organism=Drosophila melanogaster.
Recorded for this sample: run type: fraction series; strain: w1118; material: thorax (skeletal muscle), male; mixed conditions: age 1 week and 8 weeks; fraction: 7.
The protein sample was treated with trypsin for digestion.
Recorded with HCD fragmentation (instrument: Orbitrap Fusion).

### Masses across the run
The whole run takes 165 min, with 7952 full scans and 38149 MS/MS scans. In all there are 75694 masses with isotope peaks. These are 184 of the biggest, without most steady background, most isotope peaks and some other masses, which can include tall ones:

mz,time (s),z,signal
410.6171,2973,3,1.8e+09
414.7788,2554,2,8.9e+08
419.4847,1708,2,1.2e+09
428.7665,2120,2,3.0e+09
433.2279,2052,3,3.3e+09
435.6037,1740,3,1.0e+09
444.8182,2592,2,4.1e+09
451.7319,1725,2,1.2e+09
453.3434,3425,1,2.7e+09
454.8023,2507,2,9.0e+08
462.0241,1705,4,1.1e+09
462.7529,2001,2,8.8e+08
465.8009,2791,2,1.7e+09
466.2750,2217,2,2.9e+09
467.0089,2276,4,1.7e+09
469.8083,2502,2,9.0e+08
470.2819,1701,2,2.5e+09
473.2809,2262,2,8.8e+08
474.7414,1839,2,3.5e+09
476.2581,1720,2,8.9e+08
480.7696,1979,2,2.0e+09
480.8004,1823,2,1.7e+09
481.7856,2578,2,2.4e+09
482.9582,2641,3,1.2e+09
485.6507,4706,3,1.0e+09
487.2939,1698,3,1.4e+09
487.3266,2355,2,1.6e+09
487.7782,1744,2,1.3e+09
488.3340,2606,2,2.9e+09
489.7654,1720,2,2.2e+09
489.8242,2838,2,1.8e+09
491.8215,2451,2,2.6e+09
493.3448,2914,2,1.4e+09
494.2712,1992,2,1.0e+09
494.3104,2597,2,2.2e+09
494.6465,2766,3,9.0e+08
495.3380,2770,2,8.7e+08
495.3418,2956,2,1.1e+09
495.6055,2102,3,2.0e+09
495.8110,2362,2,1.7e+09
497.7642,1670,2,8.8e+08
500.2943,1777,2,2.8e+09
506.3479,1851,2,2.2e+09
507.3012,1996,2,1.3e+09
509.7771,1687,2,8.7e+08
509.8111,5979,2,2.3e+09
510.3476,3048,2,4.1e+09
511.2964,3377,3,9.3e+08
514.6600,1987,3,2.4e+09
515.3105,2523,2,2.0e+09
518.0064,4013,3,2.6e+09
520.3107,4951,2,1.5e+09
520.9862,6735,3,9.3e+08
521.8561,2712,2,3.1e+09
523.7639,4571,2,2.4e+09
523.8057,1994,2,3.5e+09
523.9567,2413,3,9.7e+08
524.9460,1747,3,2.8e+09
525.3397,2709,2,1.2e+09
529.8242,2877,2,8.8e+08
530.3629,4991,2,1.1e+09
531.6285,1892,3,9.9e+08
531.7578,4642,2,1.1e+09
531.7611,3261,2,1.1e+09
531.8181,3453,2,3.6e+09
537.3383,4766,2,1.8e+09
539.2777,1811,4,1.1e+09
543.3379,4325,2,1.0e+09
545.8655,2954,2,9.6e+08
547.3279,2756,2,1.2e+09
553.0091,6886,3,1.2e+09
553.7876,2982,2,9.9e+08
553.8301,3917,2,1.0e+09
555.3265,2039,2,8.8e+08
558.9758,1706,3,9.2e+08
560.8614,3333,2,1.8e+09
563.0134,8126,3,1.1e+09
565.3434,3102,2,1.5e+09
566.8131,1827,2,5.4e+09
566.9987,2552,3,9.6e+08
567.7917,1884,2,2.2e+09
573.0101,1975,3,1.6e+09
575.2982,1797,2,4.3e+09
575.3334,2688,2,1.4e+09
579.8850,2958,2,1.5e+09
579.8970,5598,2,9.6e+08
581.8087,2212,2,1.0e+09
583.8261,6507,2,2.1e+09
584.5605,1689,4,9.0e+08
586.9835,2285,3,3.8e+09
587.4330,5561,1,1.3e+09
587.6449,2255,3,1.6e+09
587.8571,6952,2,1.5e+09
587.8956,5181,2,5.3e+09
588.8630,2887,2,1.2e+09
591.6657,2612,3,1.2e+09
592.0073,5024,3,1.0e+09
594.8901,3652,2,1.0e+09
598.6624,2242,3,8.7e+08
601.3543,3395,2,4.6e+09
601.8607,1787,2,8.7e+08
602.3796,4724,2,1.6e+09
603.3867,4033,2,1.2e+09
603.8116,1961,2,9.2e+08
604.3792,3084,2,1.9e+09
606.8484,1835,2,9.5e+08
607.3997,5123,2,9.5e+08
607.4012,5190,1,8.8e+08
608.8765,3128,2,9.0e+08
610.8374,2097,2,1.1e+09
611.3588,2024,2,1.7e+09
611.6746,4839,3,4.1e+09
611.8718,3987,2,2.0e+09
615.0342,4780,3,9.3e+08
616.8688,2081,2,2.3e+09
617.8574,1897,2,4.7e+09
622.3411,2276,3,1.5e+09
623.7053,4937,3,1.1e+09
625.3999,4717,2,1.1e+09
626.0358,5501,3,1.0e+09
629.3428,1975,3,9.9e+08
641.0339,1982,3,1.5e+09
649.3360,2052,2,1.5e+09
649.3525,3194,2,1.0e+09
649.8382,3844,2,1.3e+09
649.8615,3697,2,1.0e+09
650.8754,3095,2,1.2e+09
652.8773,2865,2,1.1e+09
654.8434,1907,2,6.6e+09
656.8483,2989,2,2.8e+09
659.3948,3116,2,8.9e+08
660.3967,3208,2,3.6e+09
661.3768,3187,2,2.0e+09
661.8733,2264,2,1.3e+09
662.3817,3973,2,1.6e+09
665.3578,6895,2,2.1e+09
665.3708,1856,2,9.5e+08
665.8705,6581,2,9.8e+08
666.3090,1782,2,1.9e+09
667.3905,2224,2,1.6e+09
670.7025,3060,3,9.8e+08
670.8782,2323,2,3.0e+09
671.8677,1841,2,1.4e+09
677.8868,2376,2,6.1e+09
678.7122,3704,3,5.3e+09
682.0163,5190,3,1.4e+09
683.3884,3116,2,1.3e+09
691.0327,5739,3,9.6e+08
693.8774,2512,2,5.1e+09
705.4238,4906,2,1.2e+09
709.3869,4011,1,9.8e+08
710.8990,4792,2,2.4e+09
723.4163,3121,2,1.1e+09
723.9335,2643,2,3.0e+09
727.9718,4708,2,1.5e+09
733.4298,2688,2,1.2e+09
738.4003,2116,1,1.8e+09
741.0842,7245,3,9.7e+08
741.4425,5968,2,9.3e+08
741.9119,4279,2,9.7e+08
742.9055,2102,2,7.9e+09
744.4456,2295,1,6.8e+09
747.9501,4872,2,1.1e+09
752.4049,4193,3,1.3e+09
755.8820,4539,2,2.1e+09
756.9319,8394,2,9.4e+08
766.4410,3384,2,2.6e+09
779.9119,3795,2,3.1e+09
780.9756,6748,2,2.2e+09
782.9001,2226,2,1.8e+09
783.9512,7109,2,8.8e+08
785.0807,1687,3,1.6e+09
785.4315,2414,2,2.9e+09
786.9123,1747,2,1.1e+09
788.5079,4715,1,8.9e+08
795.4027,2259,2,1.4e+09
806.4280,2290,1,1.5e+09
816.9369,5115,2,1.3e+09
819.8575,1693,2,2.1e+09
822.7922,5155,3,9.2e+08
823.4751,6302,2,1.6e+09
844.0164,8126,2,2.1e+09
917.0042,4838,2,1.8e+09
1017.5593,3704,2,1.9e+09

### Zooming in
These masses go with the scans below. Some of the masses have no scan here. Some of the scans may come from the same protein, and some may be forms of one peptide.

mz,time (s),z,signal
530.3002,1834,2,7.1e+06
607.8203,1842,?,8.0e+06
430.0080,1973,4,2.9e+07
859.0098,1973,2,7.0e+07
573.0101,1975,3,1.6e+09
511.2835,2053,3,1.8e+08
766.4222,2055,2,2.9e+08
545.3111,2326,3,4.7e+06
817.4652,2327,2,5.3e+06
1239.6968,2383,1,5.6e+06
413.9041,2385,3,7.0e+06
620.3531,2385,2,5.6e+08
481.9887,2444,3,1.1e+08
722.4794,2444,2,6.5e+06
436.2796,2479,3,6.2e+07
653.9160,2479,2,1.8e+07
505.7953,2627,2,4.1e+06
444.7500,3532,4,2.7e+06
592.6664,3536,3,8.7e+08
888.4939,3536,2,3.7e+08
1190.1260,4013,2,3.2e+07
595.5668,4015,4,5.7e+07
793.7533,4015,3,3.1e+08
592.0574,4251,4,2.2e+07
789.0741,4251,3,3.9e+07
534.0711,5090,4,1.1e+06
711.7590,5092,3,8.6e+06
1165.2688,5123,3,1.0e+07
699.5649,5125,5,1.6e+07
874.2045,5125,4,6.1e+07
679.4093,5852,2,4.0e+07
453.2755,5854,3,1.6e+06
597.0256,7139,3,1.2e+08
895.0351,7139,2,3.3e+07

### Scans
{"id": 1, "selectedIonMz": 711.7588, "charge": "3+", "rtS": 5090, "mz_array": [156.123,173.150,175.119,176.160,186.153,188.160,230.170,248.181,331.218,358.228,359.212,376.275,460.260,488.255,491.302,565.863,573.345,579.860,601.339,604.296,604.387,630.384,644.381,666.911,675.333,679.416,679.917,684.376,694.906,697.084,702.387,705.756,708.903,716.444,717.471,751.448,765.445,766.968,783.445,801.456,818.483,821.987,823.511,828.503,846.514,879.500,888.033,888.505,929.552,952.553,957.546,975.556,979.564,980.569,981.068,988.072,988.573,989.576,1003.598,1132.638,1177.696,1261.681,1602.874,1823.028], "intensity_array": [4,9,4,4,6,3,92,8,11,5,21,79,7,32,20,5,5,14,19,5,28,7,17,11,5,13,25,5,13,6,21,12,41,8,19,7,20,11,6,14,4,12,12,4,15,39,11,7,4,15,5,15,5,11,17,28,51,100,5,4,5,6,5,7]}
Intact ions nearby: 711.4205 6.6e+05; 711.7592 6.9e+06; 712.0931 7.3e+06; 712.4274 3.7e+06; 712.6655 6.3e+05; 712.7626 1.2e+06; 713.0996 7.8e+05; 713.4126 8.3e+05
Annotation:
- 376.275: y1 +K[TMT6plex]
- 491.302: y2 +D
- 604.387: y3 +L
- 717.471: y4 +I
- 846.514: y5 +E
- 975.556: y6 +E
- 666.911: y7++ +K[TMT6plex]
- 716.444: y8++ +V
- 766.968: y9++ +T
- 823.511: y10++ +L
- 888.033: y11++ +E
- 359.212: b1 +[TMT6plex]-E
- 488.255: b2 +E
- 601.339: b3 +L
- 702.387: b4 +T
- 801.456: b5 +V
- 579.860: b6++ +K[TMT6plex]
- 644.381: b7++ +E
- 708.903: b8++ +E
- 765.445: b9++ +I
- 821.987: b10++ +L
- 879.500: b11++ +D
- 828.503: y5-H2O
- 957.546: y6-H2O
- 684.376: b4-H2O
- 783.445: b5-H2O
- 331.218: a1
- 460.260: a2
- 573.345: a3
- 705.756: precursor-H2O+++
- 230.170: cleaved tag
Peptide call: [TMT6plex]-EELTVK[TMT6plex]EEILDK[TMT6plex]
Probability: 0.99
From: Bent, isoform F (bt, D1YSG0)

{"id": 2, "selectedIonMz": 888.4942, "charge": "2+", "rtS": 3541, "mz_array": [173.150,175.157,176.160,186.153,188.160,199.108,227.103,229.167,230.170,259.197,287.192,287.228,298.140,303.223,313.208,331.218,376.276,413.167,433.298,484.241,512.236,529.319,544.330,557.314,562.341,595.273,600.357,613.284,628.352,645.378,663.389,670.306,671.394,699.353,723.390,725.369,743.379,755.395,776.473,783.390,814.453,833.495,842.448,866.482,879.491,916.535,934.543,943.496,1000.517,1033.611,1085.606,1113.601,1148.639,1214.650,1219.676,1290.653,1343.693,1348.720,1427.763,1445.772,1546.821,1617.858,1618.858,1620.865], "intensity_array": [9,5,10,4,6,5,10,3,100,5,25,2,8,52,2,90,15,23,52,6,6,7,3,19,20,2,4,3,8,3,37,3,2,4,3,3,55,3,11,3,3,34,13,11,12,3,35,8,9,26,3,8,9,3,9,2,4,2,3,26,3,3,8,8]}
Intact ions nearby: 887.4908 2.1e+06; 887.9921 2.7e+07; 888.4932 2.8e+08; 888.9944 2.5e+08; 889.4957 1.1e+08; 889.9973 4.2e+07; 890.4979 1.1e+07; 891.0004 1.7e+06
Annotation:
- 376.276: y1 +K[TMT6plex]
- 433.298: y2 +G
- 562.341: y3 +E
- 663.389: y4 +T
- 776.473: y5 +L
- 833.495: y6 +G
- 934.543: y7 +T
- 1033.611: y8 +V
- 1148.639: y9 +D
- 1219.676: y10 +A
- 1348.720: y11 +E
- 1445.772: y12 +P
- 723.390: y12++
- 331.218: b1 +[TMT6plex]-T
- 557.314: b3 +PE
- 628.352: b4 +A
- 743.379: b5 +D
- 842.448: b6 +V
- 943.496: b7 +T
- 1000.517: b8 +G
- 1113.601: b9 +L
- 1214.650: b10 +T
- 1343.693: b11 +E
- 544.330: y3-H2O
- 645.378: y4-H2O
- 916.535: y7-H2O
- 1427.763: y12-H2O
- 725.369: b5-H2O
- 303.223: a1
- 529.319: a3
- 600.357: a4
- 814.453: a6
- 1085.606: a9
- 879.491: precursor-H2O++
- 199.108: int. PE-CO
- 227.103: int. PE
- 298.140: int. PEA
- 413.167: int. PEAD
- 512.236: int. PEADV
- 613.284: int. PEADVT
- 230.170: cleaved tag
Peptide call: [TMT6plex]-TPEADVTGLTEGK[TMT6plex]
Probability: 0.99
From: Bent, isoform F (bt, D1YSG0)

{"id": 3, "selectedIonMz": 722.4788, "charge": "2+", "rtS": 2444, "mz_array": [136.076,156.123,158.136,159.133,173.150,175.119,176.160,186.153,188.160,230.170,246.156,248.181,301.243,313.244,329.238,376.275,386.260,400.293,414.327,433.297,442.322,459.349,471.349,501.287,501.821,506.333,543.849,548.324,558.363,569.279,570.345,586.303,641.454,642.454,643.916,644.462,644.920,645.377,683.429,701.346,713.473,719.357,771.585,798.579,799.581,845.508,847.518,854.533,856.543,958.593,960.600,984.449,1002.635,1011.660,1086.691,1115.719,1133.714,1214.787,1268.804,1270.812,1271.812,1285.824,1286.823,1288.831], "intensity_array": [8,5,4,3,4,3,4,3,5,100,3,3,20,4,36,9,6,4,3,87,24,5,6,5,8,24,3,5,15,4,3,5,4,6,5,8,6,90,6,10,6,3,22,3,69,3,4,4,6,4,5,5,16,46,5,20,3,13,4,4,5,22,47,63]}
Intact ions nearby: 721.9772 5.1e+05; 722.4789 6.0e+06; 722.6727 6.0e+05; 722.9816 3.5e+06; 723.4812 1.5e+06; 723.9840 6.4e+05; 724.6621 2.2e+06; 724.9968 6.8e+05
Annotation:
- 376.275: y1 +K[TMT6plex]
- 433.297: y2 +G
- 548.324: y3 +D
- 645.377: y4 +P
- 1002.635: y5 +K[TMT6plex]
- 501.821: y5++
- 1115.719: y6 +L
- 558.363: y6++
- 329.238: b1 +[TMT6plex]-V
- 442.322: b2 +L
- 799.581: b3 +K[TMT6plex]
- 1011.660: b5 +PD
- 506.333: b5++
- 301.243: a1
- 414.327: a2
- 771.585: a3
- 713.473: precursor-H2O++
- 471.349: int. LK[TMT6plex]
- 570.345: int. K[TMT6plex]PD
- 683.429: int. LK[TMT6plex]PD
- 230.170: cleaved tag
Peptide call: [TMT6plex]-VLK[TMT6plex]PDGK[TMT6plex]
Probability: 0.99
From: a variant or close relative of Bent, isoform F (bt, D1YSG0)

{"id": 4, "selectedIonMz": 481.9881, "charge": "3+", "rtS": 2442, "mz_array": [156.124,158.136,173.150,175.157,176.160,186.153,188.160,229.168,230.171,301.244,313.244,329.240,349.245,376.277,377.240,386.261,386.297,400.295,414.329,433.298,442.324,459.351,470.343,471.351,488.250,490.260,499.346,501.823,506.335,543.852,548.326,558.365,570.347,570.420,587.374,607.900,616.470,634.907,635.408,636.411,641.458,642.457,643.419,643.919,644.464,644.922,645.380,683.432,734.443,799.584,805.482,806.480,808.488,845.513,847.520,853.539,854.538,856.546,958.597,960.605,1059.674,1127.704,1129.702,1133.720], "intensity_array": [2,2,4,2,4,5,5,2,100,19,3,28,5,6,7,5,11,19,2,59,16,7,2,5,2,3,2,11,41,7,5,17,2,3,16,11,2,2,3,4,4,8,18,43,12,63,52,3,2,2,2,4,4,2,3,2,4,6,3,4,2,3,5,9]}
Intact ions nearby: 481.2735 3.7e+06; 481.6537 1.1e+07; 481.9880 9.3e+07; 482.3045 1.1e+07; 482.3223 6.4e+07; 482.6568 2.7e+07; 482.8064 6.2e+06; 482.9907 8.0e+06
The same neutral mass as scan 3, at another charge and at about the same time. Recurring here: that scan's b3, b5++, y1, y2, y3, y4, y5++ and y6++.
Annotation:
- 376.277: y1 +K[TMT6plex]
- 433.298: y2 +G
- 548.326: y3 +D
- 645.380: y4 +P
- 501.823: y5++ +K[TMT6plex]
- 558.365: y6++ +L
- 329.240: b1 +[TMT6plex]-V
- 442.324: b2 +L
- 799.584: b3 +K[TMT6plex]
- 400.295: b3++
- 506.335: b5++ +PD
- 301.244: a1
- 414.329: a2
- 570.347: int. K[TMT6plex]PD
- 683.432: int. LK[TMT6plex]PD
- 230.171: cleaved tag
Peptide call: [TMT6plex]-VLK[TMT6plex]PDGK[TMT6plex]
Probability: 0.99
From: a variant or close relative of Bent, isoform F (bt, D1YSG0)

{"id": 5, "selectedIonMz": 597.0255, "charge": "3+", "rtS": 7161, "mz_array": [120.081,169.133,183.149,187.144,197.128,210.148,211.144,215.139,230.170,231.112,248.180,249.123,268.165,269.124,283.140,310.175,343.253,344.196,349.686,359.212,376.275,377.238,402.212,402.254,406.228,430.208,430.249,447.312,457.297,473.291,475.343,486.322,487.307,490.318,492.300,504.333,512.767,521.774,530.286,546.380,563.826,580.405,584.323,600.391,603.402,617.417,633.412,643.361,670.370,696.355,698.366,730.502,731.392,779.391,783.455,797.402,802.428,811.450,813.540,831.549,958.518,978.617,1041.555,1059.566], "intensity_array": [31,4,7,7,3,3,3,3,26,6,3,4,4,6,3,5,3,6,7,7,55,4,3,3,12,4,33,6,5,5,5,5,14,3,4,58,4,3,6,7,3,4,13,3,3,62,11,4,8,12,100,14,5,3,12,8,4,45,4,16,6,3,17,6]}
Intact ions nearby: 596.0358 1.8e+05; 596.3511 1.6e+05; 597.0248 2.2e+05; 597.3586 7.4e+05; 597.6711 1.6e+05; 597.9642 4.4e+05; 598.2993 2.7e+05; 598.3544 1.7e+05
Annotation:
- 376.275: y1 +K[TMT6plex]
- 504.333: y2 +Q
- 617.417: y3 +L
- 730.502: y4 +I
- 831.549: y5 +T
- 978.617: y6 +F
- 359.212: b1 +[TMT6plex]-E
- 430.249: b2 +A
- 584.323: b4 +PG
- 698.366: b5 +N
- 811.450: b6 +L
- 958.518: b7 +F
- 1059.566: b8 +T
- 486.322: y2-H2O
- 487.307: y2-NH3
- 600.391: y3-NH3
- 813.540: y5-H2O
- 1041.555: b8-H2O
- 402.254: a2
- 670.370: a5
- 783.455: a6
- 187.144: int. TI-CO
- 197.128: int. TI-H2O
- 215.139: int. TI
- 231.112: int. FT-H2O
- 249.123: int. FT
- 269.124: int. PGN
- 120.081: imm. F
- 230.170: cleaved tag
Peptide call: [TMT6plex]-EAPGNLFTILQK[TMT6plex]
Probability: 0.99
From: Calpain-A (CalpA, Q11002)

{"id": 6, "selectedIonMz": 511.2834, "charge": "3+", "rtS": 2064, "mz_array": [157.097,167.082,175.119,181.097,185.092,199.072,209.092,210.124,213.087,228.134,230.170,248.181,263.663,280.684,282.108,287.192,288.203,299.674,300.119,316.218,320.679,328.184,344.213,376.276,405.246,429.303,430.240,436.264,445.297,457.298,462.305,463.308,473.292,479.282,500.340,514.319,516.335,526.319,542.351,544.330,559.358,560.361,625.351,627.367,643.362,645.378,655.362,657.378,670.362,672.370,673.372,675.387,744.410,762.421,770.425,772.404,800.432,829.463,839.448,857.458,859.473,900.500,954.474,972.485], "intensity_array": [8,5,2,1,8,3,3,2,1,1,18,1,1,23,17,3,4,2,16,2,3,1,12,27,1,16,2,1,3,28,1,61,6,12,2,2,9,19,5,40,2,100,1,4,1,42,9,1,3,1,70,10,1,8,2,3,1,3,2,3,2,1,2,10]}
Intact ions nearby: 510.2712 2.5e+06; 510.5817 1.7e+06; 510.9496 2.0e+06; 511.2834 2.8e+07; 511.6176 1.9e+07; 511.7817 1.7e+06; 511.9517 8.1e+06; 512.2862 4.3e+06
Annotation:
- 376.276: y1 +K[TMT6plex]
- 463.308: y2 +S
- 560.361: y3 +P
- 280.684: y3++
- 675.387: y4 +D
- 762.421: y5 +S
- 859.473: y6 +P
- 430.240: y6++
- 287.192: b1 +[TMT6plex]-G
- 344.213: b2 +G
- 457.298: b3 +L
- 544.330: b4 +S
- 673.372: b5 +E
- 770.425: b6 +P
- 857.458: b7 +S
- 972.485: b8 +D
- 445.297: y2-H2O
- 542.351: y3-H2O
- 657.378: y4-H2O
- 744.410: y5-H2O
- 526.319: b4-H2O
- 655.362: b5-H2O
- 839.448: b7-H2O
- 954.474: b8-H2O
- 316.218: a2
- 429.303: a3
- 516.335: a4
- 645.378: a5
- 829.463: a7
- 157.097: int. PS-CO
- 167.082: int. PS-H2O
- 185.092: int. PS
- 213.087: int. DP
- 282.108: int. PSD-H2O
- 300.119: int. PSD
- 230.170: cleaved tag
Peptide call: [TMT6plex]-GGLSEPSDPSK[TMT6plex]
Probability: 0.99
From: Bent, isoform F (bt, D1YSG0)

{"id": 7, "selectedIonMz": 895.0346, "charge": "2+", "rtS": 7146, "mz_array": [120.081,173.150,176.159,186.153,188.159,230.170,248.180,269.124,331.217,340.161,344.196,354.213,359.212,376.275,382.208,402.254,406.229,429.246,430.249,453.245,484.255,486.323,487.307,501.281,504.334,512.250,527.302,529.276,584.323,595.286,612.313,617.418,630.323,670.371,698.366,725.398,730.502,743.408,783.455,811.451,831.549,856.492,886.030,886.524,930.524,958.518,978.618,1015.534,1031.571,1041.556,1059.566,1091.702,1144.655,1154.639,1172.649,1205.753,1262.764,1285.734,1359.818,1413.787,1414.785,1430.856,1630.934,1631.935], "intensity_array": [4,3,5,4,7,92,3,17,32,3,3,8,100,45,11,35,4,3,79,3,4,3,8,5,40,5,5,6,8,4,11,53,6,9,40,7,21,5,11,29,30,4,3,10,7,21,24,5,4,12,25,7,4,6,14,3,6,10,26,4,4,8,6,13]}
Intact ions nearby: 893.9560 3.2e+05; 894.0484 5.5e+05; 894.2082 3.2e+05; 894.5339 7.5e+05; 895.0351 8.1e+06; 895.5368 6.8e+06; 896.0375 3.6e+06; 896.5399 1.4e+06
Same neutral mass as scan 5, in a different charge state and at about the same time. Recurring here: scan 5's b7, b8, y1, y2, y3, y4, y5 and y6.
Annotation:
- 376.275: y1 +K[TMT6plex]
- 504.334: y2 +Q
- 617.418: y3 +L
- 730.502: y4 +I
- 831.549: y5 +T
- 978.618: y6 +F
- 1091.702: y7 +L
- 1205.753: y8 +N
- 1262.764: y9 +G
- 1359.818: y10 +P
- 1430.856: y11 +A
- 359.212: b1 +[TMT6plex]-E
- 430.249: b2 +A
- 527.302: b3 +P
- 584.323: b4 +G
- 698.366: b5 +N
- 811.451: b6 +L
- 958.518: b7 +F
- 1059.566: b8 +T
- 1172.649: b9 +I
- 1285.734: b10 +L
- 1413.787: b11 +Q
- 486.323: y2-H2O
- 487.307: y2-NH3
- 1041.556: b8-H2O
- 1154.639: b9-H2O
- 331.217: a1
- 402.254: a2
- 670.371: a5
- 783.455: a6
- 930.524: a7
- 1031.571: a8
- 1144.655: a9
- 886.030: precursor-H2O++
- 886.524: precursor-NH3++
- 269.124: int. PGN
- 340.161: int. APGN
- 382.208: int. PGNL
- 529.276: int. PGNLF
- 630.323: int. PGNLFT
- 120.081: imm. F
- 230.170: cleaved tag
- 1414.785: b11 isotope
Peptide call: [TMT6plex]-EAPGNLFTILQK[TMT6plex]
Probability: 0.99
From: Calpain-A (CalpA, Q11002)

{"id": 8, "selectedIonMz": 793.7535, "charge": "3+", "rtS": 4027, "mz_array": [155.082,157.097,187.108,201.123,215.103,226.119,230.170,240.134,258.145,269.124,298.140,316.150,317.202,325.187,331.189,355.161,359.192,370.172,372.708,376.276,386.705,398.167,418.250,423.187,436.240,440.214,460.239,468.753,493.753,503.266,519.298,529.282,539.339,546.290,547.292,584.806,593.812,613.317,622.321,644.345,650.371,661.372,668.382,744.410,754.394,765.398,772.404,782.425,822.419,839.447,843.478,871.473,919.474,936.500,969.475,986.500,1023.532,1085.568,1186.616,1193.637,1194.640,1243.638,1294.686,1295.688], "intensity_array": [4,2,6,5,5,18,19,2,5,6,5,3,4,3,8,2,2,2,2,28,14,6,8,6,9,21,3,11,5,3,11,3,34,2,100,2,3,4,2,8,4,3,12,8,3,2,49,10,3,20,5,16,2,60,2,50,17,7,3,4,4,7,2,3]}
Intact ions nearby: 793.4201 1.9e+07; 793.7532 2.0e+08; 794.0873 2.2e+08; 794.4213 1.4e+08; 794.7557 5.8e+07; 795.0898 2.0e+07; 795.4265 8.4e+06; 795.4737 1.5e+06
Annotation:
- 376.276: y1 +K[TMT6plex]
- 539.339: y2 +Y
- 668.382: y3 +E
- 782.425: y4 +N
- 839.447: y5 +G
- 936.500: y6 +P
- 468.753: y6++
- 1023.532: y7 +S
- 1193.637: y9 +GL
- 1294.686: y10 +T
- 317.202: b1 +[TMT6plex]-S
- 418.250: b2 +T
- 547.292: b3 +E
- 644.345: b4 +P
- 772.404: b5 +Q
- 871.473: b6 +V
- 986.500: b7 +D
- 1085.568: b8 +V
- 1186.616: b9 +T
- 1243.638: b10 +G
- 650.371: y3-H2O
- 765.398: y4-NH3
- 822.419: y5-NH3
- 919.474: y6-NH3
- 460.239: y6-NH3++
- 503.266: y7-H2O++
- 529.282: b3-H2O
- 754.394: b5-H2O
- 969.475: b7-NH3
- 519.298: a3
- 744.410: a5
- 843.478: a6
- 155.082: int. PG
- 187.108: int. VD-CO
- 201.123: int. VT
- 215.103: int. VD
- 226.119: int. PQ
- 240.134: int. VTG-H2O
- 258.145: int. VTG
- 269.124: int. PGN
- 298.140: int. DVT-H2O
- 316.150: int. DVT
- 325.187: int. PQV
- 355.161: int. EPQ
- 359.192: int. TGLS
- 398.167: int. PGNE
- 440.214: int. PQVD
- 230.170: cleaved tag
- 1194.640: y9 isotope
- 1295.688: y10 isotope
Peptide call: [TMT6plex]-STEPQVDVTGLSPGNEYK[TMT6plex]
Probability: 0.99
From: Bent, isoform F (bt, D1YSG0)

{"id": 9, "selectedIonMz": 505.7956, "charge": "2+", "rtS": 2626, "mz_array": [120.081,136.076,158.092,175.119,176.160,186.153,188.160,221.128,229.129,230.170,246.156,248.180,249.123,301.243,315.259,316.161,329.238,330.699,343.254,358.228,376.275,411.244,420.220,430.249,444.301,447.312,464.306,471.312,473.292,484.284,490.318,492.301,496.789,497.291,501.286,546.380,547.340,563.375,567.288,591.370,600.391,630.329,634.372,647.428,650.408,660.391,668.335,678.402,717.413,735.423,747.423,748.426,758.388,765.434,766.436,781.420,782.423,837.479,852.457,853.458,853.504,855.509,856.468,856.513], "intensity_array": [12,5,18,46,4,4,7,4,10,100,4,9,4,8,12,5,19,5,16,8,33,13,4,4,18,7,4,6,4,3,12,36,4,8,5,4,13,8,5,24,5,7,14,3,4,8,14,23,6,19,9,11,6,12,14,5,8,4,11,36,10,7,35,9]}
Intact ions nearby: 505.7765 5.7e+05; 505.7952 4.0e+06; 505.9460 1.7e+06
Annotation:
- 175.119: y1 +R
- 246.156: y2 +A
- 420.220: y4 +SS
- 567.288: y5 +F
- 668.335: y6 +T
- 343.254: b1 +[TMT6plex]-L
- 444.301: b2 +T
- 591.370: b3 +F
- 678.402: b4 +S
- 765.434: b5 +S
- 158.092: y1-NH3
- 229.129: y2-NH3
- 316.161: y3-NH3
- 660.391: b4-H2O
- 747.423: b5-H2O
- 315.259: a1
- 563.375: a3
- 650.408: a4
- 496.789: precursor-H2O++
- 120.081: imm. F
- 230.170: cleaved tag
Peptide call: [TMT6plex]-LTFSSAR
Probability: 0.99
From: Bent, isoform F (bt, D1YSG0)

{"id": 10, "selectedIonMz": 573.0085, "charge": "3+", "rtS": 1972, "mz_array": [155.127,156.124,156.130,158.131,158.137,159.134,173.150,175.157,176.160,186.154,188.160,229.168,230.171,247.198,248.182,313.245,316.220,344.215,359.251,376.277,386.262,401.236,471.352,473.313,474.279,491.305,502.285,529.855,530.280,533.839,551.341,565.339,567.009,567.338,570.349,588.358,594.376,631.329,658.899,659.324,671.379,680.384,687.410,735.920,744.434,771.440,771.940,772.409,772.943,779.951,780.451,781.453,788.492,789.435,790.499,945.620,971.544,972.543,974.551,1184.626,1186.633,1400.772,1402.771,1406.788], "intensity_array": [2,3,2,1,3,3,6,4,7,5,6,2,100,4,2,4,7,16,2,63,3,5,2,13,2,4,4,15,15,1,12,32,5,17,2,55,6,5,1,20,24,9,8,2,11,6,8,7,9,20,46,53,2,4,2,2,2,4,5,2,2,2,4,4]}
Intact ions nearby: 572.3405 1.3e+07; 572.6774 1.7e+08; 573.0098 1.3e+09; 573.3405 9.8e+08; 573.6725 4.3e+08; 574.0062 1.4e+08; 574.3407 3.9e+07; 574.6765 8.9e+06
Annotation:
- 376.277: y1 +K[TMT6plex]
- 491.305: y2 +D
- 588.358: y3 +P
- 945.620: y4 +K[TMT6plex]
- 473.313: y4++
- 529.855: y5++ +I
- 594.376: y6++ +E
- 658.899: y7++ +E
- 687.410: y8++ +G
- 344.215: b1 +[TMT6plex]-N
- 401.236: b2 +G
- 530.280: b3 +E
- 659.324: b4 +E
- 772.409: b5 +I
- 565.339: b6++ +K[TMT6plex]
- 671.379: b8++ +PD
- 359.251: y1-NH3
- 474.279: y2-NH3
- 570.349: y3-H2O
- 316.220: a1
- 502.285: a3
- 631.329: a4
- 567.009: precursor-H2O+++
- 567.338: precursor-NH3+++
- 471.352: int. IK[TMT6plex]
- 230.171: cleaved tag
Peptide call: [TMT6plex]-NGEEIK[TMT6plex]PDK[TMT6plex]
Probability: 0.99
From: Bent, isoform F (bt, D1YSG0)

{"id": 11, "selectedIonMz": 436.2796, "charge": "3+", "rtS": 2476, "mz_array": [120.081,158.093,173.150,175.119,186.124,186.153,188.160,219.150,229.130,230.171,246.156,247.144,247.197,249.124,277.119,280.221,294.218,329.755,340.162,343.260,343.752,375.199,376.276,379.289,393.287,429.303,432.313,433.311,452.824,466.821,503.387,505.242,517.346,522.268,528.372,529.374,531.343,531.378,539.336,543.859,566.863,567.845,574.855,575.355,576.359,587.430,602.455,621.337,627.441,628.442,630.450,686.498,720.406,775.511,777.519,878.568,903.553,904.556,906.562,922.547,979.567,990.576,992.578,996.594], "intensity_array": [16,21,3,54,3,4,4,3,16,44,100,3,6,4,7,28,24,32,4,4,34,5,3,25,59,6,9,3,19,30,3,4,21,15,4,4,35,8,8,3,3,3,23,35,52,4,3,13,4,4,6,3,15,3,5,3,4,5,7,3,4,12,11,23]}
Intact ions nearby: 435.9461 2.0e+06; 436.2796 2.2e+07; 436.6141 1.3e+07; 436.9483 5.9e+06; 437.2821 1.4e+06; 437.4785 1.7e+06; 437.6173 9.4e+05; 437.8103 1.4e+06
Annotation:
- 175.119: y1 +R
- 246.156: y2 +A
- 375.199: y3 +E
- 522.268: y4 +F
- 621.337: y5 +V
- 720.406: y6 +V
- 587.430: b1 +[TMT6plex]-K[TMT6plex]
- 294.218: b1++
- 686.498: b2 +V
- 343.752: b2++
- 393.287: b3++ +V
- 466.821: b4++ +F
- 531.343: b5++ +E
- 566.863: b6++ +A
- 158.093: y1-NH3
- 229.130: y2-NH3
- 505.242: y4-NH3
- 219.150: int. VF-CO
- 247.144: int. VF
- 249.124: int. FE-CO
- 277.119: int. FE
- 120.081: imm. F
- 230.171: cleaved tag
Peptide call: [TMT6plex]-K[TMT6plex]VVFEAR
Probability: 0.99
From: Bent, isoform F (bt, D1YSG0)

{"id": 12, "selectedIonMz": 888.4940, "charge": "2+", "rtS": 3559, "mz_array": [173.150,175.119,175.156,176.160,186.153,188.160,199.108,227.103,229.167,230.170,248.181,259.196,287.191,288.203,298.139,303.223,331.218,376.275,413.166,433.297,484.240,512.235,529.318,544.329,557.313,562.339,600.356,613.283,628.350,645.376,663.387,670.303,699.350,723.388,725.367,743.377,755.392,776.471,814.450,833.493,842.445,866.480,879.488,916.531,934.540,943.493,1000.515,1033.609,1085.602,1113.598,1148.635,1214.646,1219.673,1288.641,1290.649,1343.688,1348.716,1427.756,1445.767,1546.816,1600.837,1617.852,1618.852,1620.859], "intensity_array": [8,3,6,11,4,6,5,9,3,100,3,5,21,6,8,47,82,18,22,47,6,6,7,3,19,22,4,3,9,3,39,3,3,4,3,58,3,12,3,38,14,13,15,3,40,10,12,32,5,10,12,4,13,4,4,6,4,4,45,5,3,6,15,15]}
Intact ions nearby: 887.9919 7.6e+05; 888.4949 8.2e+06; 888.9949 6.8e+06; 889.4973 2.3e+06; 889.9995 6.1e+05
Same precursor as scan 2 and at about the same time. The peaks in common include scan 2's y6, y7, y8, y9, y10, y11, y12 and y12++.
Annotation:
- 376.275: y1 +K[TMT6plex]
- 433.297: y2 +G
- 562.339: y3 +E
- 663.387: y4 +T
- 776.471: y5 +L
- 833.493: y6 +G
- 934.540: y7 +T
- 1033.609: y8 +V
- 1148.635: y9 +D
- 1219.673: y10 +A
- 1348.716: y11 +E
- 1445.767: y12 +P
- 723.388: y12++
- 331.218: b1 +[TMT6plex]-T
- 557.313: b3 +PE
- 628.350: b4 +A
- 743.377: b5 +D
- 842.445: b6 +V
- 943.493: b7 +T
- 1000.515: b8 +G
- 1113.598: b9 +L
- 1214.646: b10 +T
- 1343.688: b11 +E
- 544.329: y3-H2O
- 645.376: y4-H2O
- 916.531: y7-H2O
- 1427.756: y12-H2O
- 725.367: b5-H2O
- 303.223: a1
- 529.318: a3
- 600.356: a4
- 814.450: a6
- 1085.602: a9
- 879.488: precursor-H2O++
- 199.108: int. PE-CO
- 227.103: int. PE
- 298.139: int. PEA
- 413.166: int. PEAD
- 512.235: int. PEADV
- 613.283: int. PEADVT
- 230.170: cleaved tag
Peptide call: [TMT6plex]-TPEADVTGLTEGK[TMT6plex]
Probability: 0.99
From: Bent, isoform F (bt, D1YSG0)

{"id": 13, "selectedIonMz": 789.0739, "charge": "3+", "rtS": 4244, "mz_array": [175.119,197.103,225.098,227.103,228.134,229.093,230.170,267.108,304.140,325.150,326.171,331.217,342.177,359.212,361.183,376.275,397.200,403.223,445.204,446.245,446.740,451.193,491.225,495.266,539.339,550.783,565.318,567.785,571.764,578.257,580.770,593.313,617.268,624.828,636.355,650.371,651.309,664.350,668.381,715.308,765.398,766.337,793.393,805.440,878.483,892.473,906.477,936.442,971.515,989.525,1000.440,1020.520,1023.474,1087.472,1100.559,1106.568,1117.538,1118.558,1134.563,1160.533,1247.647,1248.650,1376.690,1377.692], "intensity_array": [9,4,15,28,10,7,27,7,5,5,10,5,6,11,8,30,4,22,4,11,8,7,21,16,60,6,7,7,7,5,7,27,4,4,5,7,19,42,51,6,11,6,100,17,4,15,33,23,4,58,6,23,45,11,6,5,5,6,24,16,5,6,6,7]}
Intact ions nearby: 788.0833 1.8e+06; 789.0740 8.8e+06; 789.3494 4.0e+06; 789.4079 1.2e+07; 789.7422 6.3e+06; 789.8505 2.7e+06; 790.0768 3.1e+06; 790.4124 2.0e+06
Annotation:
- 376.275: y1 +K[TMT6plex]
- 539.339: y2 +Y
- 668.381: y3 +E
- 805.440: y4 +H
- 403.223: y4++
- 892.473: y5 +S
- 446.740: y5++
- 989.525: y6 +P
- 495.266: y6++
- 1118.558: y7 +E
- 359.212: b1 +[TMT6plex]-E
- 446.245: b2 +S
- 593.313: b3 +F
- 664.350: b4 +A
- 793.393: b5 +E
- 906.477: b6 +L
- 1020.520: b7 +N
- 1134.563: b8 +N
- 1247.647: b9 +L
- 1376.690: b10 +E
- 650.371: y3-H2O
- 971.515: y6-H2O
- 1100.559: y7-H2O
- 550.783: y7-H2O++
- 1117.538: b8-NH3
- 331.217: a1
- 565.318: a3
- 636.355: a4
- 765.398: a5
- 878.483: a6
- 1106.568: a8
- 197.103: int. SH-CO
- 225.098: int. SH
- 227.103: int. EP
- 228.134: int. LN
- 229.093: int. NN
- 267.108: int. HE
- 342.177: int. LNN
- 451.193: int. EPSH
- 230.170: cleaved tag
- 1248.650: b9 isotope
- 1377.692: b10 isotope
Peptide call: [TMT6plex]-ESFAELNNLEPSHEYK[TMT6plex]
Probability: 0.99
From: Bent, isoform F (bt, D1YSG0)

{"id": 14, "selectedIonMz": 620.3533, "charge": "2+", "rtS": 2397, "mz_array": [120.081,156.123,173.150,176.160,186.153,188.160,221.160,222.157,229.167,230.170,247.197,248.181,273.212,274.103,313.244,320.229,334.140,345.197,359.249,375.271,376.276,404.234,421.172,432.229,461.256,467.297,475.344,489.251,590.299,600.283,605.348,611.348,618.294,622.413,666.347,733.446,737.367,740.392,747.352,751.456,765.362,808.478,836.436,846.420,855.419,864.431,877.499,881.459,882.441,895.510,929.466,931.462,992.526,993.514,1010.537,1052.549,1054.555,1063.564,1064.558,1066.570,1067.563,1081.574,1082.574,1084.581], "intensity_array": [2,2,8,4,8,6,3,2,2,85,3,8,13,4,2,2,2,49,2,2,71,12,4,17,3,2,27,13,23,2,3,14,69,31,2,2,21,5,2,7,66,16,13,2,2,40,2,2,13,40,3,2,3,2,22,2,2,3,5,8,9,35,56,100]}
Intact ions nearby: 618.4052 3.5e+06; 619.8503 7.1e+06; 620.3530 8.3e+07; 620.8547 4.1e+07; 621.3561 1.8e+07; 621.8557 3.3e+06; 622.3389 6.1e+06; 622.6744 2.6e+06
Annotation:
- 376.276: y1 +K[TMT6plex]
- 475.344: y2 +V
- 622.413: y3 +F
- 751.456: y4 +E
- 808.478: y5 +G
- 895.510: y6 +S
- 345.197: b1 +[TMT6plex]-D
- 432.229: b2 +S
- 489.251: b3 +G
- 618.294: b4 +E
- 765.362: b5 +F
- 864.431: b6 +V
- 359.249: y1-NH3
- 733.446: y4-H2O
- 877.499: y6-H2O
- 600.283: b4-H2O
- 747.352: b5-H2O
- 846.420: b6-H2O
- 404.234: a2
- 461.256: a3
- 590.299: a4
- 737.367: a5
- 836.436: a6
- 611.348: precursor-H2O++
- 274.103: int. SGE
- 334.140: int. GEF
- 421.172: int. SGEF
- 120.081: imm. F
- 230.170: cleaved tag
Peptide call: [TMT6plex]-DSGEFVK[TMT6plex]
Probability: 0.99
From: Bent, isoform F (bt, D1YSG0)

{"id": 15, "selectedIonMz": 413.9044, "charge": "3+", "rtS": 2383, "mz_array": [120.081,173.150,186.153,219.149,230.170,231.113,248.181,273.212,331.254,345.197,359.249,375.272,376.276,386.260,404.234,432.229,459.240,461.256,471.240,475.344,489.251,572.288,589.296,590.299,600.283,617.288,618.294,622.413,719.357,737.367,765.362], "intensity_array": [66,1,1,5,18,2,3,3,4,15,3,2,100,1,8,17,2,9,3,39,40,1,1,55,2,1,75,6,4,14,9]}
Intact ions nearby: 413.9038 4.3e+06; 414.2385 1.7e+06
The same neutral mass as scan 14, in a different charge state and at about the same time. Recurring here: scan 14's b1, b2, b3, b4, b5, y1, y2 and y3.
Annotation:
- 376.276: y1 +K[TMT6plex]
- 475.344: y2 +V
- 622.413: y3 +F
- 345.197: b1 +[TMT6plex]-D
- 432.229: b2 +S
- 489.251: b3 +G
- 618.294: b4 +E
- 765.362: b5 +F
- 359.249: y1-NH3
- 471.240: b3-H2O
- 600.283: b4-H2O
- 404.234: a2
- 461.256: a3
- 590.299: a4
- 737.367: a5
- 120.081: imm. F
- 230.170: cleaved tag
Peptide call: [TMT6plex]-DSGEFVK[TMT6plex]
Probability: 0.98
From: Bent, isoform F (bt, D1YSG0)

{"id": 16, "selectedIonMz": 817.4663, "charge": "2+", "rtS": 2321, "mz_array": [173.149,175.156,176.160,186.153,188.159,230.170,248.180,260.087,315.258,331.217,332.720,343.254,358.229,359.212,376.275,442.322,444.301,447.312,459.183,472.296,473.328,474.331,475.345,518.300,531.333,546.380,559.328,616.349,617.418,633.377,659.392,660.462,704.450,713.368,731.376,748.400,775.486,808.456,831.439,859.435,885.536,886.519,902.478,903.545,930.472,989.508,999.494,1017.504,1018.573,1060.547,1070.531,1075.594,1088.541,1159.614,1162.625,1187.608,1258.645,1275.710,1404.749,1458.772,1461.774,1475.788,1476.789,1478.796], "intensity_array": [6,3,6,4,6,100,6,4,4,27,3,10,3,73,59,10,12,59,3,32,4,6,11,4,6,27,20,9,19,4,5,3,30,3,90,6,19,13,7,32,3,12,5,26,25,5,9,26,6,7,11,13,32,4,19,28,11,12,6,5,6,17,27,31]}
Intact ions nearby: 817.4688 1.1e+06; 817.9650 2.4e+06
Annotation:
- 376.275: y1 +K[TMT6plex]
- 447.312: y2 +A
- 546.380: y3 +V
- 617.418: y4 +A
- 704.450: y5 +S
- 775.486: y6 +A
- 903.545: y7 +Q
- 1018.573: y8 +D
- 1075.594: y9 +G
- 1162.625: y10 +S
- 1275.710: y11 +L
- 359.212: b1 +[TMT6plex]-E
- 472.296: b2 +L
- 559.328: b3 +S
- 616.349: b4 +G
- 731.376: b5 +D
- 859.435: b6 +Q
- 930.472: b7 +A
- 1017.504: b8 +S
- 1088.541: b9 +A
- 1187.608: b10 +V
- 1258.645: b11 +A
- 885.536: y7-H2O
- 886.519: y7-NH3
- 713.368: b5-H2O
- 999.494: b8-H2O
- 1070.531: b9-H2O
- 331.217: a1
- 444.301: a2
- 531.333: a3
- 831.439: a6
- 902.478: a7
- 989.508: a8
- 1060.547: a9
- 1159.614: a10
- 808.456: precursor-H2O++
- 260.087: int. SGD
- 230.170: cleaved tag
Peptide call: [TMT6plex]-ELSGDQASAVAK[TMT6plex]
Probability: 0.90
From: Caprin homolog (Capr, Q9I7D3)

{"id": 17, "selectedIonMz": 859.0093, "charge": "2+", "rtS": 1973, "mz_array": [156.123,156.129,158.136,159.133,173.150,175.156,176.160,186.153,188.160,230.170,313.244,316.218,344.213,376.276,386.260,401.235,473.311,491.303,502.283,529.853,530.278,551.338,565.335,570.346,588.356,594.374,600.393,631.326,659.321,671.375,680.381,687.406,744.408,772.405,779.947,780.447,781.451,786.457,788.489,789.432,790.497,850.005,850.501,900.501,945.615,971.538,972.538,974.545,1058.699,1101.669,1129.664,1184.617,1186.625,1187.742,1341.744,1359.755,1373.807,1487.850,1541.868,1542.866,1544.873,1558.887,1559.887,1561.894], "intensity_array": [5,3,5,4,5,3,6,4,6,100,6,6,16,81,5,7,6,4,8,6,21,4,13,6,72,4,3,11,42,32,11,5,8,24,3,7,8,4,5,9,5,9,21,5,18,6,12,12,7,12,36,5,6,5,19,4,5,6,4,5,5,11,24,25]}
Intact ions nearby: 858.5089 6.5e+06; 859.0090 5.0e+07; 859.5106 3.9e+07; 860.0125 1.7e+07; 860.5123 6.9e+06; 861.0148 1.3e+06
The same neutral mass as scan 10, at another charge and at about the same time. Recurring here: scan 10's y1, y2, y3, y4, y4++, y5++, y6++ and y8++.
Annotation:
- 376.276: y1 +K[TMT6plex]
- 491.303: y2 +D
- 588.356: y3 +P
- 945.615: y4 +K[TMT6plex]
- 473.311: y4++
- 1058.699: y5 +I
- 529.853: y5++
- 1187.742: y6 +E
- 594.374: y6++
- 1373.807: y8 +GE
- 687.406: y8++
- 344.213: b1 +[TMT6plex]-N
- 401.235: b2 +G
- 530.278: b3 +E
- 659.321: b4 +E
- 772.405: b5 +I
- 1129.664: b6 +K[TMT6plex]
- 565.335: b6++
- 1341.744: b8 +PD
- 671.375: b8++
- 570.346: y3-H2O
- 316.218: a1
- 502.283: a3
- 631.326: a4
- 744.408: a5
- 1101.669: a6
- 850.005: precursor-H2O++
- 850.501: precursor-NH3++
- 600.393: int. EIK[TMT6plex]
- 230.170: cleaved tag
Peptide call: [TMT6plex]-NGEEIK[TMT6plex]PDK[TMT6plex]
Probability: 0.99
From: Bent, isoform F (bt, D1YSG0)

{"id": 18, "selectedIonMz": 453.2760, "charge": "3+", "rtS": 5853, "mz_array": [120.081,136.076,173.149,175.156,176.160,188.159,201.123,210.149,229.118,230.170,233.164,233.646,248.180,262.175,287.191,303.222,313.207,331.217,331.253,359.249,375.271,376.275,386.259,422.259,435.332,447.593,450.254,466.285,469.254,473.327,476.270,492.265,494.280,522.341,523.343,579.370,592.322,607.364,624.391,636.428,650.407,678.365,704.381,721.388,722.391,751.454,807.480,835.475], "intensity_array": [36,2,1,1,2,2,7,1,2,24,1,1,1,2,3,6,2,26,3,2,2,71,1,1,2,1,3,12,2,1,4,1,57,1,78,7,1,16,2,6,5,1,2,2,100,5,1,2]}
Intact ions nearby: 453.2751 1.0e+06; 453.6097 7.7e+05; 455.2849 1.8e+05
Annotation:
- 376.275: y1 +K[TMT6plex]
- 523.343: y2 +F
- 262.175: y2++
- 636.428: y3 +I
- 751.454: y4 +D
- 331.217: b1 +[TMT6plex]-T
- 494.280: b2 +Y
- 607.364: b3 +I
- 722.391: b4 +D
- 835.475: b5 +I
- 359.249: y1-NH3
- 476.270: b2-H2O
- 704.381: b4-H2O
- 303.222: a1
- 466.285: a2
- 579.370: a3
- 807.480: a5
- 201.123: int. ID-CO
- 229.118: int. ID
- 120.081: imm. F
- 136.076: imm. Y
- 230.170: cleaved tag
Peptide call: [TMT6plex]-TYIDIFK[TMT6plex]
Probability: 0.90
From: Calpain-A (CalpA, Q11002)

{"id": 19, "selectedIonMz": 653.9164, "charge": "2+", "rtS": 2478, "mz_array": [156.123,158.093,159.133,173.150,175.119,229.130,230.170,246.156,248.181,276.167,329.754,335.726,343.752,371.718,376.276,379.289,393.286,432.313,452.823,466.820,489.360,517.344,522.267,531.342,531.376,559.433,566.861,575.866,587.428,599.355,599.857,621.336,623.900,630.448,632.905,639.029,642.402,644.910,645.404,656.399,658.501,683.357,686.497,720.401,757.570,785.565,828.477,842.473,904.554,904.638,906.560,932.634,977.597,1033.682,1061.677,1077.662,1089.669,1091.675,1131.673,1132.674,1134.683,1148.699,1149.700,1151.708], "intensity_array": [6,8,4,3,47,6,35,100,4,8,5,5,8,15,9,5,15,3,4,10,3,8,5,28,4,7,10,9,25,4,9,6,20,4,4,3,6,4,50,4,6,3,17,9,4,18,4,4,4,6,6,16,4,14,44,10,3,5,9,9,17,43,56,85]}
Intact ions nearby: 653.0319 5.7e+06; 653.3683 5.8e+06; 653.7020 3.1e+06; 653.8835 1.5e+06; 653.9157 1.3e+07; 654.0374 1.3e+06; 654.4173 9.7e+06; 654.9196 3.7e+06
Same neutral mass as scan 11, in a different charge state and at about the same time. Recurring here: that scan's b4++, b5++, b6++, y1, y2, y4, y5 and y6.
Annotation:
- 175.119: y1 +R
- 246.156: y2 +A
- 522.267: y4 +FE
- 621.336: y5 +V
- 720.401: y6 +V
- 587.428: b1 +[TMT6plex]-K[TMT6plex]
- 686.497: b2 +V
- 785.565: b3 +V
- 932.634: b4 +F
- 466.820: b4++
- 1061.677: b5 +E
- 531.342: b5++
- 566.861: b6++ +A
- 158.093: y1-NH3
- 229.130: y2-NH3
- 559.433: a1
- 658.501: a2
- 757.570: a3
- 904.638: a4
- 1033.682: a5
- 644.910: precursor-H2O++
- 645.404: precursor-NH3++
- 230.170: cleaved tag
Peptide call: [TMT6plex]-K[TMT6plex]VVFEAR
Probability: 0.99
From: Bent, isoform F (bt, D1YSG0)

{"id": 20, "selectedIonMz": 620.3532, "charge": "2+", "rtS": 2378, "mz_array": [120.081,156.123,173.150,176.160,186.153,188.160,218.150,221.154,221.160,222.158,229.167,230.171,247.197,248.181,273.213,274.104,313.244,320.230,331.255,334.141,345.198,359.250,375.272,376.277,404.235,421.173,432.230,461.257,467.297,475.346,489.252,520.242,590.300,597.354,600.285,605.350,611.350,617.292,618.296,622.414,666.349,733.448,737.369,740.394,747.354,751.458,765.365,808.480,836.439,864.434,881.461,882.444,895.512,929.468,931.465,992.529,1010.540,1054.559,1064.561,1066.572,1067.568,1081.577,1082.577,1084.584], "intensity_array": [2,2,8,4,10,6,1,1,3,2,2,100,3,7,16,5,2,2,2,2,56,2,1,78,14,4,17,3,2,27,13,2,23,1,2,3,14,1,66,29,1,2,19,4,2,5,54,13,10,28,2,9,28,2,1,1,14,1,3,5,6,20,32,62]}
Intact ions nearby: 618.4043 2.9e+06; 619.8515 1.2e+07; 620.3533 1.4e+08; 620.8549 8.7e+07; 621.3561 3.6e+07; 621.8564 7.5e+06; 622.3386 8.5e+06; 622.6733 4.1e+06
Same precursor as scan 14 and at about the same time. The peaks in common include scan 14's b5, b6, y1, y2, y3, y4, y5 and y6.
Annotation:
- 376.277: y1 +K[TMT6plex]
- 475.346: y2 +V
- 622.414: y3 +F
- 751.458: y4 +E
- 808.480: y5 +G
- 895.512: y6 +S
- 345.198: b1 +[TMT6plex]-D
- 432.230: b2 +S
- 489.252: b3 +G
- 618.296: b4 +E
- 765.365: b5 +F
- 864.434: b6 +V
- 359.250: y1-NH3
- 733.448: y4-H2O
- 600.285: b4-H2O
- 747.354: b5-H2O
- 404.235: a2
- 461.257: a3
- 590.300: a4
- 737.369: a5
- 836.439: a6
- 611.350: precursor-H2O++
- 274.104: int. SGE
- 334.141: int. GEF
- 421.173: int. SGEF
- 120.081: imm. F
- 230.171: cleaved tag
Peptide call: [TMT6plex]-DSGEFVK[TMT6plex]
Probability: 0.99
From: Bent, isoform F (bt, D1YSG0)

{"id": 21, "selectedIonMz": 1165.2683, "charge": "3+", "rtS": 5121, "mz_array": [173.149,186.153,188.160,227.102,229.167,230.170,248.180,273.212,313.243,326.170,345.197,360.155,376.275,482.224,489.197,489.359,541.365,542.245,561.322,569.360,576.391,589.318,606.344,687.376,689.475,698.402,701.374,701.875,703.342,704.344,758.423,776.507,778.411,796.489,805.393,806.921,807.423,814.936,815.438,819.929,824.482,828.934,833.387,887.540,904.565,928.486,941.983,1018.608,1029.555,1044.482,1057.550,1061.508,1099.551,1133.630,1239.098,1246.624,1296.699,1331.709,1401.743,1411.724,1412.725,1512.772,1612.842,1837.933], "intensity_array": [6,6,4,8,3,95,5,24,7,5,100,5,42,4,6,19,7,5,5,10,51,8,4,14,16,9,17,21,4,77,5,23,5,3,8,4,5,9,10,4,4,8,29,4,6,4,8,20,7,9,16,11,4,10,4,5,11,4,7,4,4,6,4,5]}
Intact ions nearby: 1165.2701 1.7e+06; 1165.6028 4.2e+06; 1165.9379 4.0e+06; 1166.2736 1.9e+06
Annotation:
- 376.275: y1 +K[TMT6plex]
- 489.359: y2 +L
- 576.391: y3 +S
- 689.475: y4 +I
- 776.507: y5 +S
- 904.565: y6 +Q
- 1018.608: y7 +N
- 1133.630: y8 +D
- 1296.699: y9 +Y
- 1411.724: y10 +D
- 1512.772: y11 +T
- 1837.933: y14 +PEV
- 345.197: b1 +[TMT6plex]-D
- 589.318: b3 +PF
- 704.344: b4 +D
- 833.387: b5 +E
- 1044.482: b7 +PN
- 1401.743: b8 +K[TMT6plex]
- 701.374: b8++
- 778.411: b10++ +PG
- 828.934: b11++ +T
- 941.983: b13++ +PE
- 1099.551: b16++ +VTD
- 887.540: y6-NH3
- 819.929: b11-H2O++
- 561.322: a3
- 805.393: a5
- 227.102: int. EP
- 326.170: int. PEV
- 360.155: int. PFD
- 482.224: int. PGTPE
- 489.197: int. PFDE
- 542.245: int. PEVTD
- 569.360: int. PNK[TMT6plex]
- 698.402: int. EPNK[TMT6plex]
- 824.482: int. PNK[TMT6plex]PGT
- 230.170: cleaved tag
- 701.875: b8++ isotope
- 1412.725: y10 isotope
Peptide call: [TMT6plex]-DPFDEPNK[TMT6plex]PGTPEVTDYDNQSISLK[TMT6plex]
Probability: 0.99
From: Bent, isoform F (bt, D1YSG0)

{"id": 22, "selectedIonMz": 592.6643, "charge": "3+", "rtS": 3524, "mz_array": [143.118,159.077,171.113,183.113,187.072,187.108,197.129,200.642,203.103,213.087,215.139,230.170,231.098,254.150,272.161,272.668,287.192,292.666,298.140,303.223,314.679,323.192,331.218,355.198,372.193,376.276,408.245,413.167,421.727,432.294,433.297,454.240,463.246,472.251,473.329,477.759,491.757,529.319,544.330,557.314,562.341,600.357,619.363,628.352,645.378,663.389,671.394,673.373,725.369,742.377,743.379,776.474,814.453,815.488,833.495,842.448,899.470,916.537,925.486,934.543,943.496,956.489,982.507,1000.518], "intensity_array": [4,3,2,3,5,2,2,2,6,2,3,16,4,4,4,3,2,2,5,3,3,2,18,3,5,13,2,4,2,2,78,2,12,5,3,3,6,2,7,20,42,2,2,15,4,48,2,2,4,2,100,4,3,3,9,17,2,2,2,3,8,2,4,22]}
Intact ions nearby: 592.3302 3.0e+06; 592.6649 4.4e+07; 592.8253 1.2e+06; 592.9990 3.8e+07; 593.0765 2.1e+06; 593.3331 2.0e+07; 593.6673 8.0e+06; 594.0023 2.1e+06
Same neutral mass as scan 12, in a different charge state. Shared peaks include scan 12's b8, y1, y2, y3, y4, y5, y6 and y7.
Annotation:
- 376.276: y1 +K[TMT6plex]
- 433.297: y2 +G
- 562.341: y3 +E
- 663.389: y4 +T
- 776.474: y5 +L
- 833.495: y6 +G
- 934.543: y7 +T
- 331.218: b1 +[TMT6plex]-T
- 557.314: b3 +PE
- 628.352: b4 +A
- 743.379: b5 +D
- 842.448: b6 +V
- 943.496: b7 +T
- 1000.518: b8 +G
- 544.330: y3-H2O
- 272.668: y3-H2O++
- 645.378: y4-H2O
- 323.192: y4-H2O++
- 815.488: y6-H2O
- 408.245: y6-H2O++
- 916.537: y7-H2O
- 725.369: b5-H2O
- 925.486: b7-H2O
- 982.507: b8-H2O
- 303.223: a1
- 529.319: a3
- 600.357: a4
- 814.453: a6
- 143.118: int. GL-CO
- 159.077: int. TG
- 171.113: int. GL
- 187.072: int. AD
- 197.129: int. LT-H2O
- 203.103: int. TE-CO
- 213.087: int. TE-H2O
- 215.139: int. LT
- 231.098: int. TE
- 254.150: int. TGL-H2O
- 272.161: int. TGL
- 298.140: int. PEA
- 413.167: int. PEAD
- 230.170: cleaved tag
Peptide call: [TMT6plex]-TPEADVTGLTEGK[TMT6plex]
Probability: 0.99
From: Bent, isoform F (bt, D1YSG0)

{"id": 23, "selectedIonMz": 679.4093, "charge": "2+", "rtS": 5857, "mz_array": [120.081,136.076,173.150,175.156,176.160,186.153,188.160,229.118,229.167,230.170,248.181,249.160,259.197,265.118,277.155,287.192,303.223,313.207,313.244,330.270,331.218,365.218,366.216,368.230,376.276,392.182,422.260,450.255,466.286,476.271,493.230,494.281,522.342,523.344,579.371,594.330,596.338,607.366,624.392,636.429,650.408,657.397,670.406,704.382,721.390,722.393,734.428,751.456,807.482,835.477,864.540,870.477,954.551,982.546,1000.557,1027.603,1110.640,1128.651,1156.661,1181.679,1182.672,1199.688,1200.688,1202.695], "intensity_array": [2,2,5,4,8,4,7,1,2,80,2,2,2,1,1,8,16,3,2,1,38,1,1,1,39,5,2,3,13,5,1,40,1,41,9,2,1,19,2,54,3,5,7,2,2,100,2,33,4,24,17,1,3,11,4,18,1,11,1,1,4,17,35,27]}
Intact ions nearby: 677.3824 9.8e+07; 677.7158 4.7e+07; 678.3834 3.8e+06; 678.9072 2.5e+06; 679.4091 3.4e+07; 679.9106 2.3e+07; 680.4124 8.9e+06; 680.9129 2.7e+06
Same neutral mass as scan 18, at another charge and at about the same time. The peaks in common include that scan's b2, b3, b4, b5, y1, y2, y3 and y4.
Annotation:
- 376.276: y1 +K[TMT6plex]
- 523.344: y2 +F
- 636.429: y3 +I
- 751.456: y4 +D
- 864.540: y5 +I
- 1027.603: y6 +Y
- 331.218: b1 +[TMT6plex]-T
- 494.281: b2 +Y
- 607.366: b3 +I
- 722.393: b4 +D
- 835.477: b5 +I
- 982.546: b6 +F
- 734.428: y4-NH3
- 476.271: b2-H2O
- 704.382: b4-H2O
- 303.223: a1
- 466.286: a2
- 579.371: a3
- 807.482: a5
- 954.551: a6
- 670.406: precursor-H2O++
- 229.118: int. ID
- 249.160: int. YI-CO
- 277.155: int. YI
- 392.182: int. YID
- 120.081: imm. F
- 136.076: imm. Y
- 230.170: cleaved tag
Peptide call: [TMT6plex]-TYIDIFK[TMT6plex]
Probability: 0.95
From: Calpain-A (CalpA, Q11002)

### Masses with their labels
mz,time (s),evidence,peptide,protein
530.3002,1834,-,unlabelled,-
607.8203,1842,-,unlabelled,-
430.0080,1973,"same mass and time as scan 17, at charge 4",[TMT6plex]-NGEEIK[TMT6plex]PDK[TMT6plex],"Bent, isoform F (D1YSG0)"
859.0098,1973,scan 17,[TMT6plex]-NGEEIK[TMT6plex]PDK[TMT6plex],"Bent, isoform F (D1YSG0)"
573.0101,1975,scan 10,[TMT6plex]-NGEEIK[TMT6plex]PDK[TMT6plex],"Bent, isoform F (D1YSG0)"
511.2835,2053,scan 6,[TMT6plex]-GGLSEPSDPSK[TMT6plex],"Bent, isoform F (D1YSG0)"
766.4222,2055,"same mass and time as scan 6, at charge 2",[TMT6plex]-GGLSEPSDPSK[TMT6plex],"Bent, isoform F (D1YSG0)"
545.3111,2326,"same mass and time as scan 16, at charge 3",[TMT6plex]-ELSGDQASAVAK[TMT6plex],Capr
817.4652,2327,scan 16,[TMT6plex]-ELSGDQASAVAK[TMT6plex],Capr
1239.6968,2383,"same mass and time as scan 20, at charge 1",[TMT6plex]-DSGEFVK[TMT6plex],"Bent, isoform F (D1YSG0)"
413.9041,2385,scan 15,[TMT6plex]-DSGEFVK[TMT6plex],"Bent, isoform F (D1YSG0)"
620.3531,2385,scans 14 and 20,[TMT6plex]-DSGEFVK[TMT6plex],"Bent, isoform F (D1YSG0)"
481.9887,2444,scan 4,[TMT6plex]-VLK[TMT6plex]PDGK[TMT6plex],"a variant or close relative of Bent, isoform F (D1YSG0)"
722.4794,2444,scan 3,[TMT6plex]-VLK[TMT6plex]PDGK[TMT6plex],"a variant or close relative of Bent, isoform F (D1YSG0)"
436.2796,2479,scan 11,[TMT6plex]-K[TMT6plex]VVFEAR,"Bent, isoform F (D1YSG0)"
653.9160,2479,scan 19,[TMT6plex]-K[TMT6plex]VVFEAR,"Bent, isoform F (D1YSG0)"
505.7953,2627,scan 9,[TMT6plex]-LTFSSAR,"Bent, isoform F (D1YSG0)"
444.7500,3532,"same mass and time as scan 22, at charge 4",[TMT6plex]-TPEADVTGLTEGK[TMT6plex],"Bent, isoform F (D1YSG0)"
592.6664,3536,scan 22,[TMT6plex]-TPEADVTGLTEGK[TMT6plex],"Bent, isoform F (D1YSG0)"
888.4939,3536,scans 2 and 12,[TMT6plex]-TPEADVTGLTEGK[TMT6plex],"Bent, isoform F (D1YSG0)"
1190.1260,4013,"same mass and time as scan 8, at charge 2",[TMT6plex]-STEPQVDVTGLSPGNEYK[TMT6plex],"Bent, isoform F (D1YSG0)"
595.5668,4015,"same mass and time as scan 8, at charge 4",[TMT6plex]-STEPQVDVTGLSPGNEYK[TMT6plex],"Bent, isoform F (D1YSG0)"
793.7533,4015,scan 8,[TMT6plex]-STEPQVDVTGLSPGNEYK[TMT6plex],"Bent, isoform F (D1YSG0)"
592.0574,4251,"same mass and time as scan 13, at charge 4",[TMT6plex]-ESFAELNNLEPSHEYK[TMT6plex],"Bent, isoform F (D1YSG0)"
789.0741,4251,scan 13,[TMT6plex]-ESFAELNNLEPSHEYK[TMT6plex],"Bent, isoform F (D1YSG0)"
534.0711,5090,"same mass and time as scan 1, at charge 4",[TMT6plex]-EELTVK[TMT6plex]EEILDK[TMT6plex],"Bent, isoform F (D1YSG0)"
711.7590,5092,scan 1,[TMT6plex]-EELTVK[TMT6plex]EEILDK[TMT6plex],"Bent, isoform F (D1YSG0)"
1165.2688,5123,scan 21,[TMT6plex]-DPFDEPNK[TMT6plex]PGTPEVTDYDNQSISLK[TMT6plex],"Bent, isoform F (D1YSG0)"
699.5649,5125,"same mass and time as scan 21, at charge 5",[TMT6plex]-DPFDEPNK[TMT6plex]PGTPEVTDYDNQSISLK[TMT6plex],"Bent, isoform F (D1YSG0)"
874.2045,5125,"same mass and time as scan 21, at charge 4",[TMT6plex]-DPFDEPNK[TMT6plex]PGTPEVTDYDNQSISLK[TMT6plex],"Bent, isoform F (D1YSG0)"
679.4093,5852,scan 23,[TMT6plex]-TYIDIFK[TMT6plex],CalpA
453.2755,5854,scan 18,[TMT6plex]-TYIDIFK[TMT6plex],CalpA
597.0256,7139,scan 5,[TMT6plex]-EAPGNLFTILQK[TMT6plex],CalpA
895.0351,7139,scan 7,[TMT6plex]-EAPGNLFTILQK[TMT6plex],CalpA

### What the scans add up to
- Scans 1, 2, 3, 4, 6, 8, 9, 10, 11, 12, 13, 14, 15, 17, 19, 20, 21 and 22: 11 peptides of Bent, isoform F (bt, D1YSG0) or of its close relatives.
- Scans 5, 7, 18 and 23: 2 peptides of Calpain-A (CalpA, Q11002). These scans cover residues 257-268 and 798-804 of its 828 residues.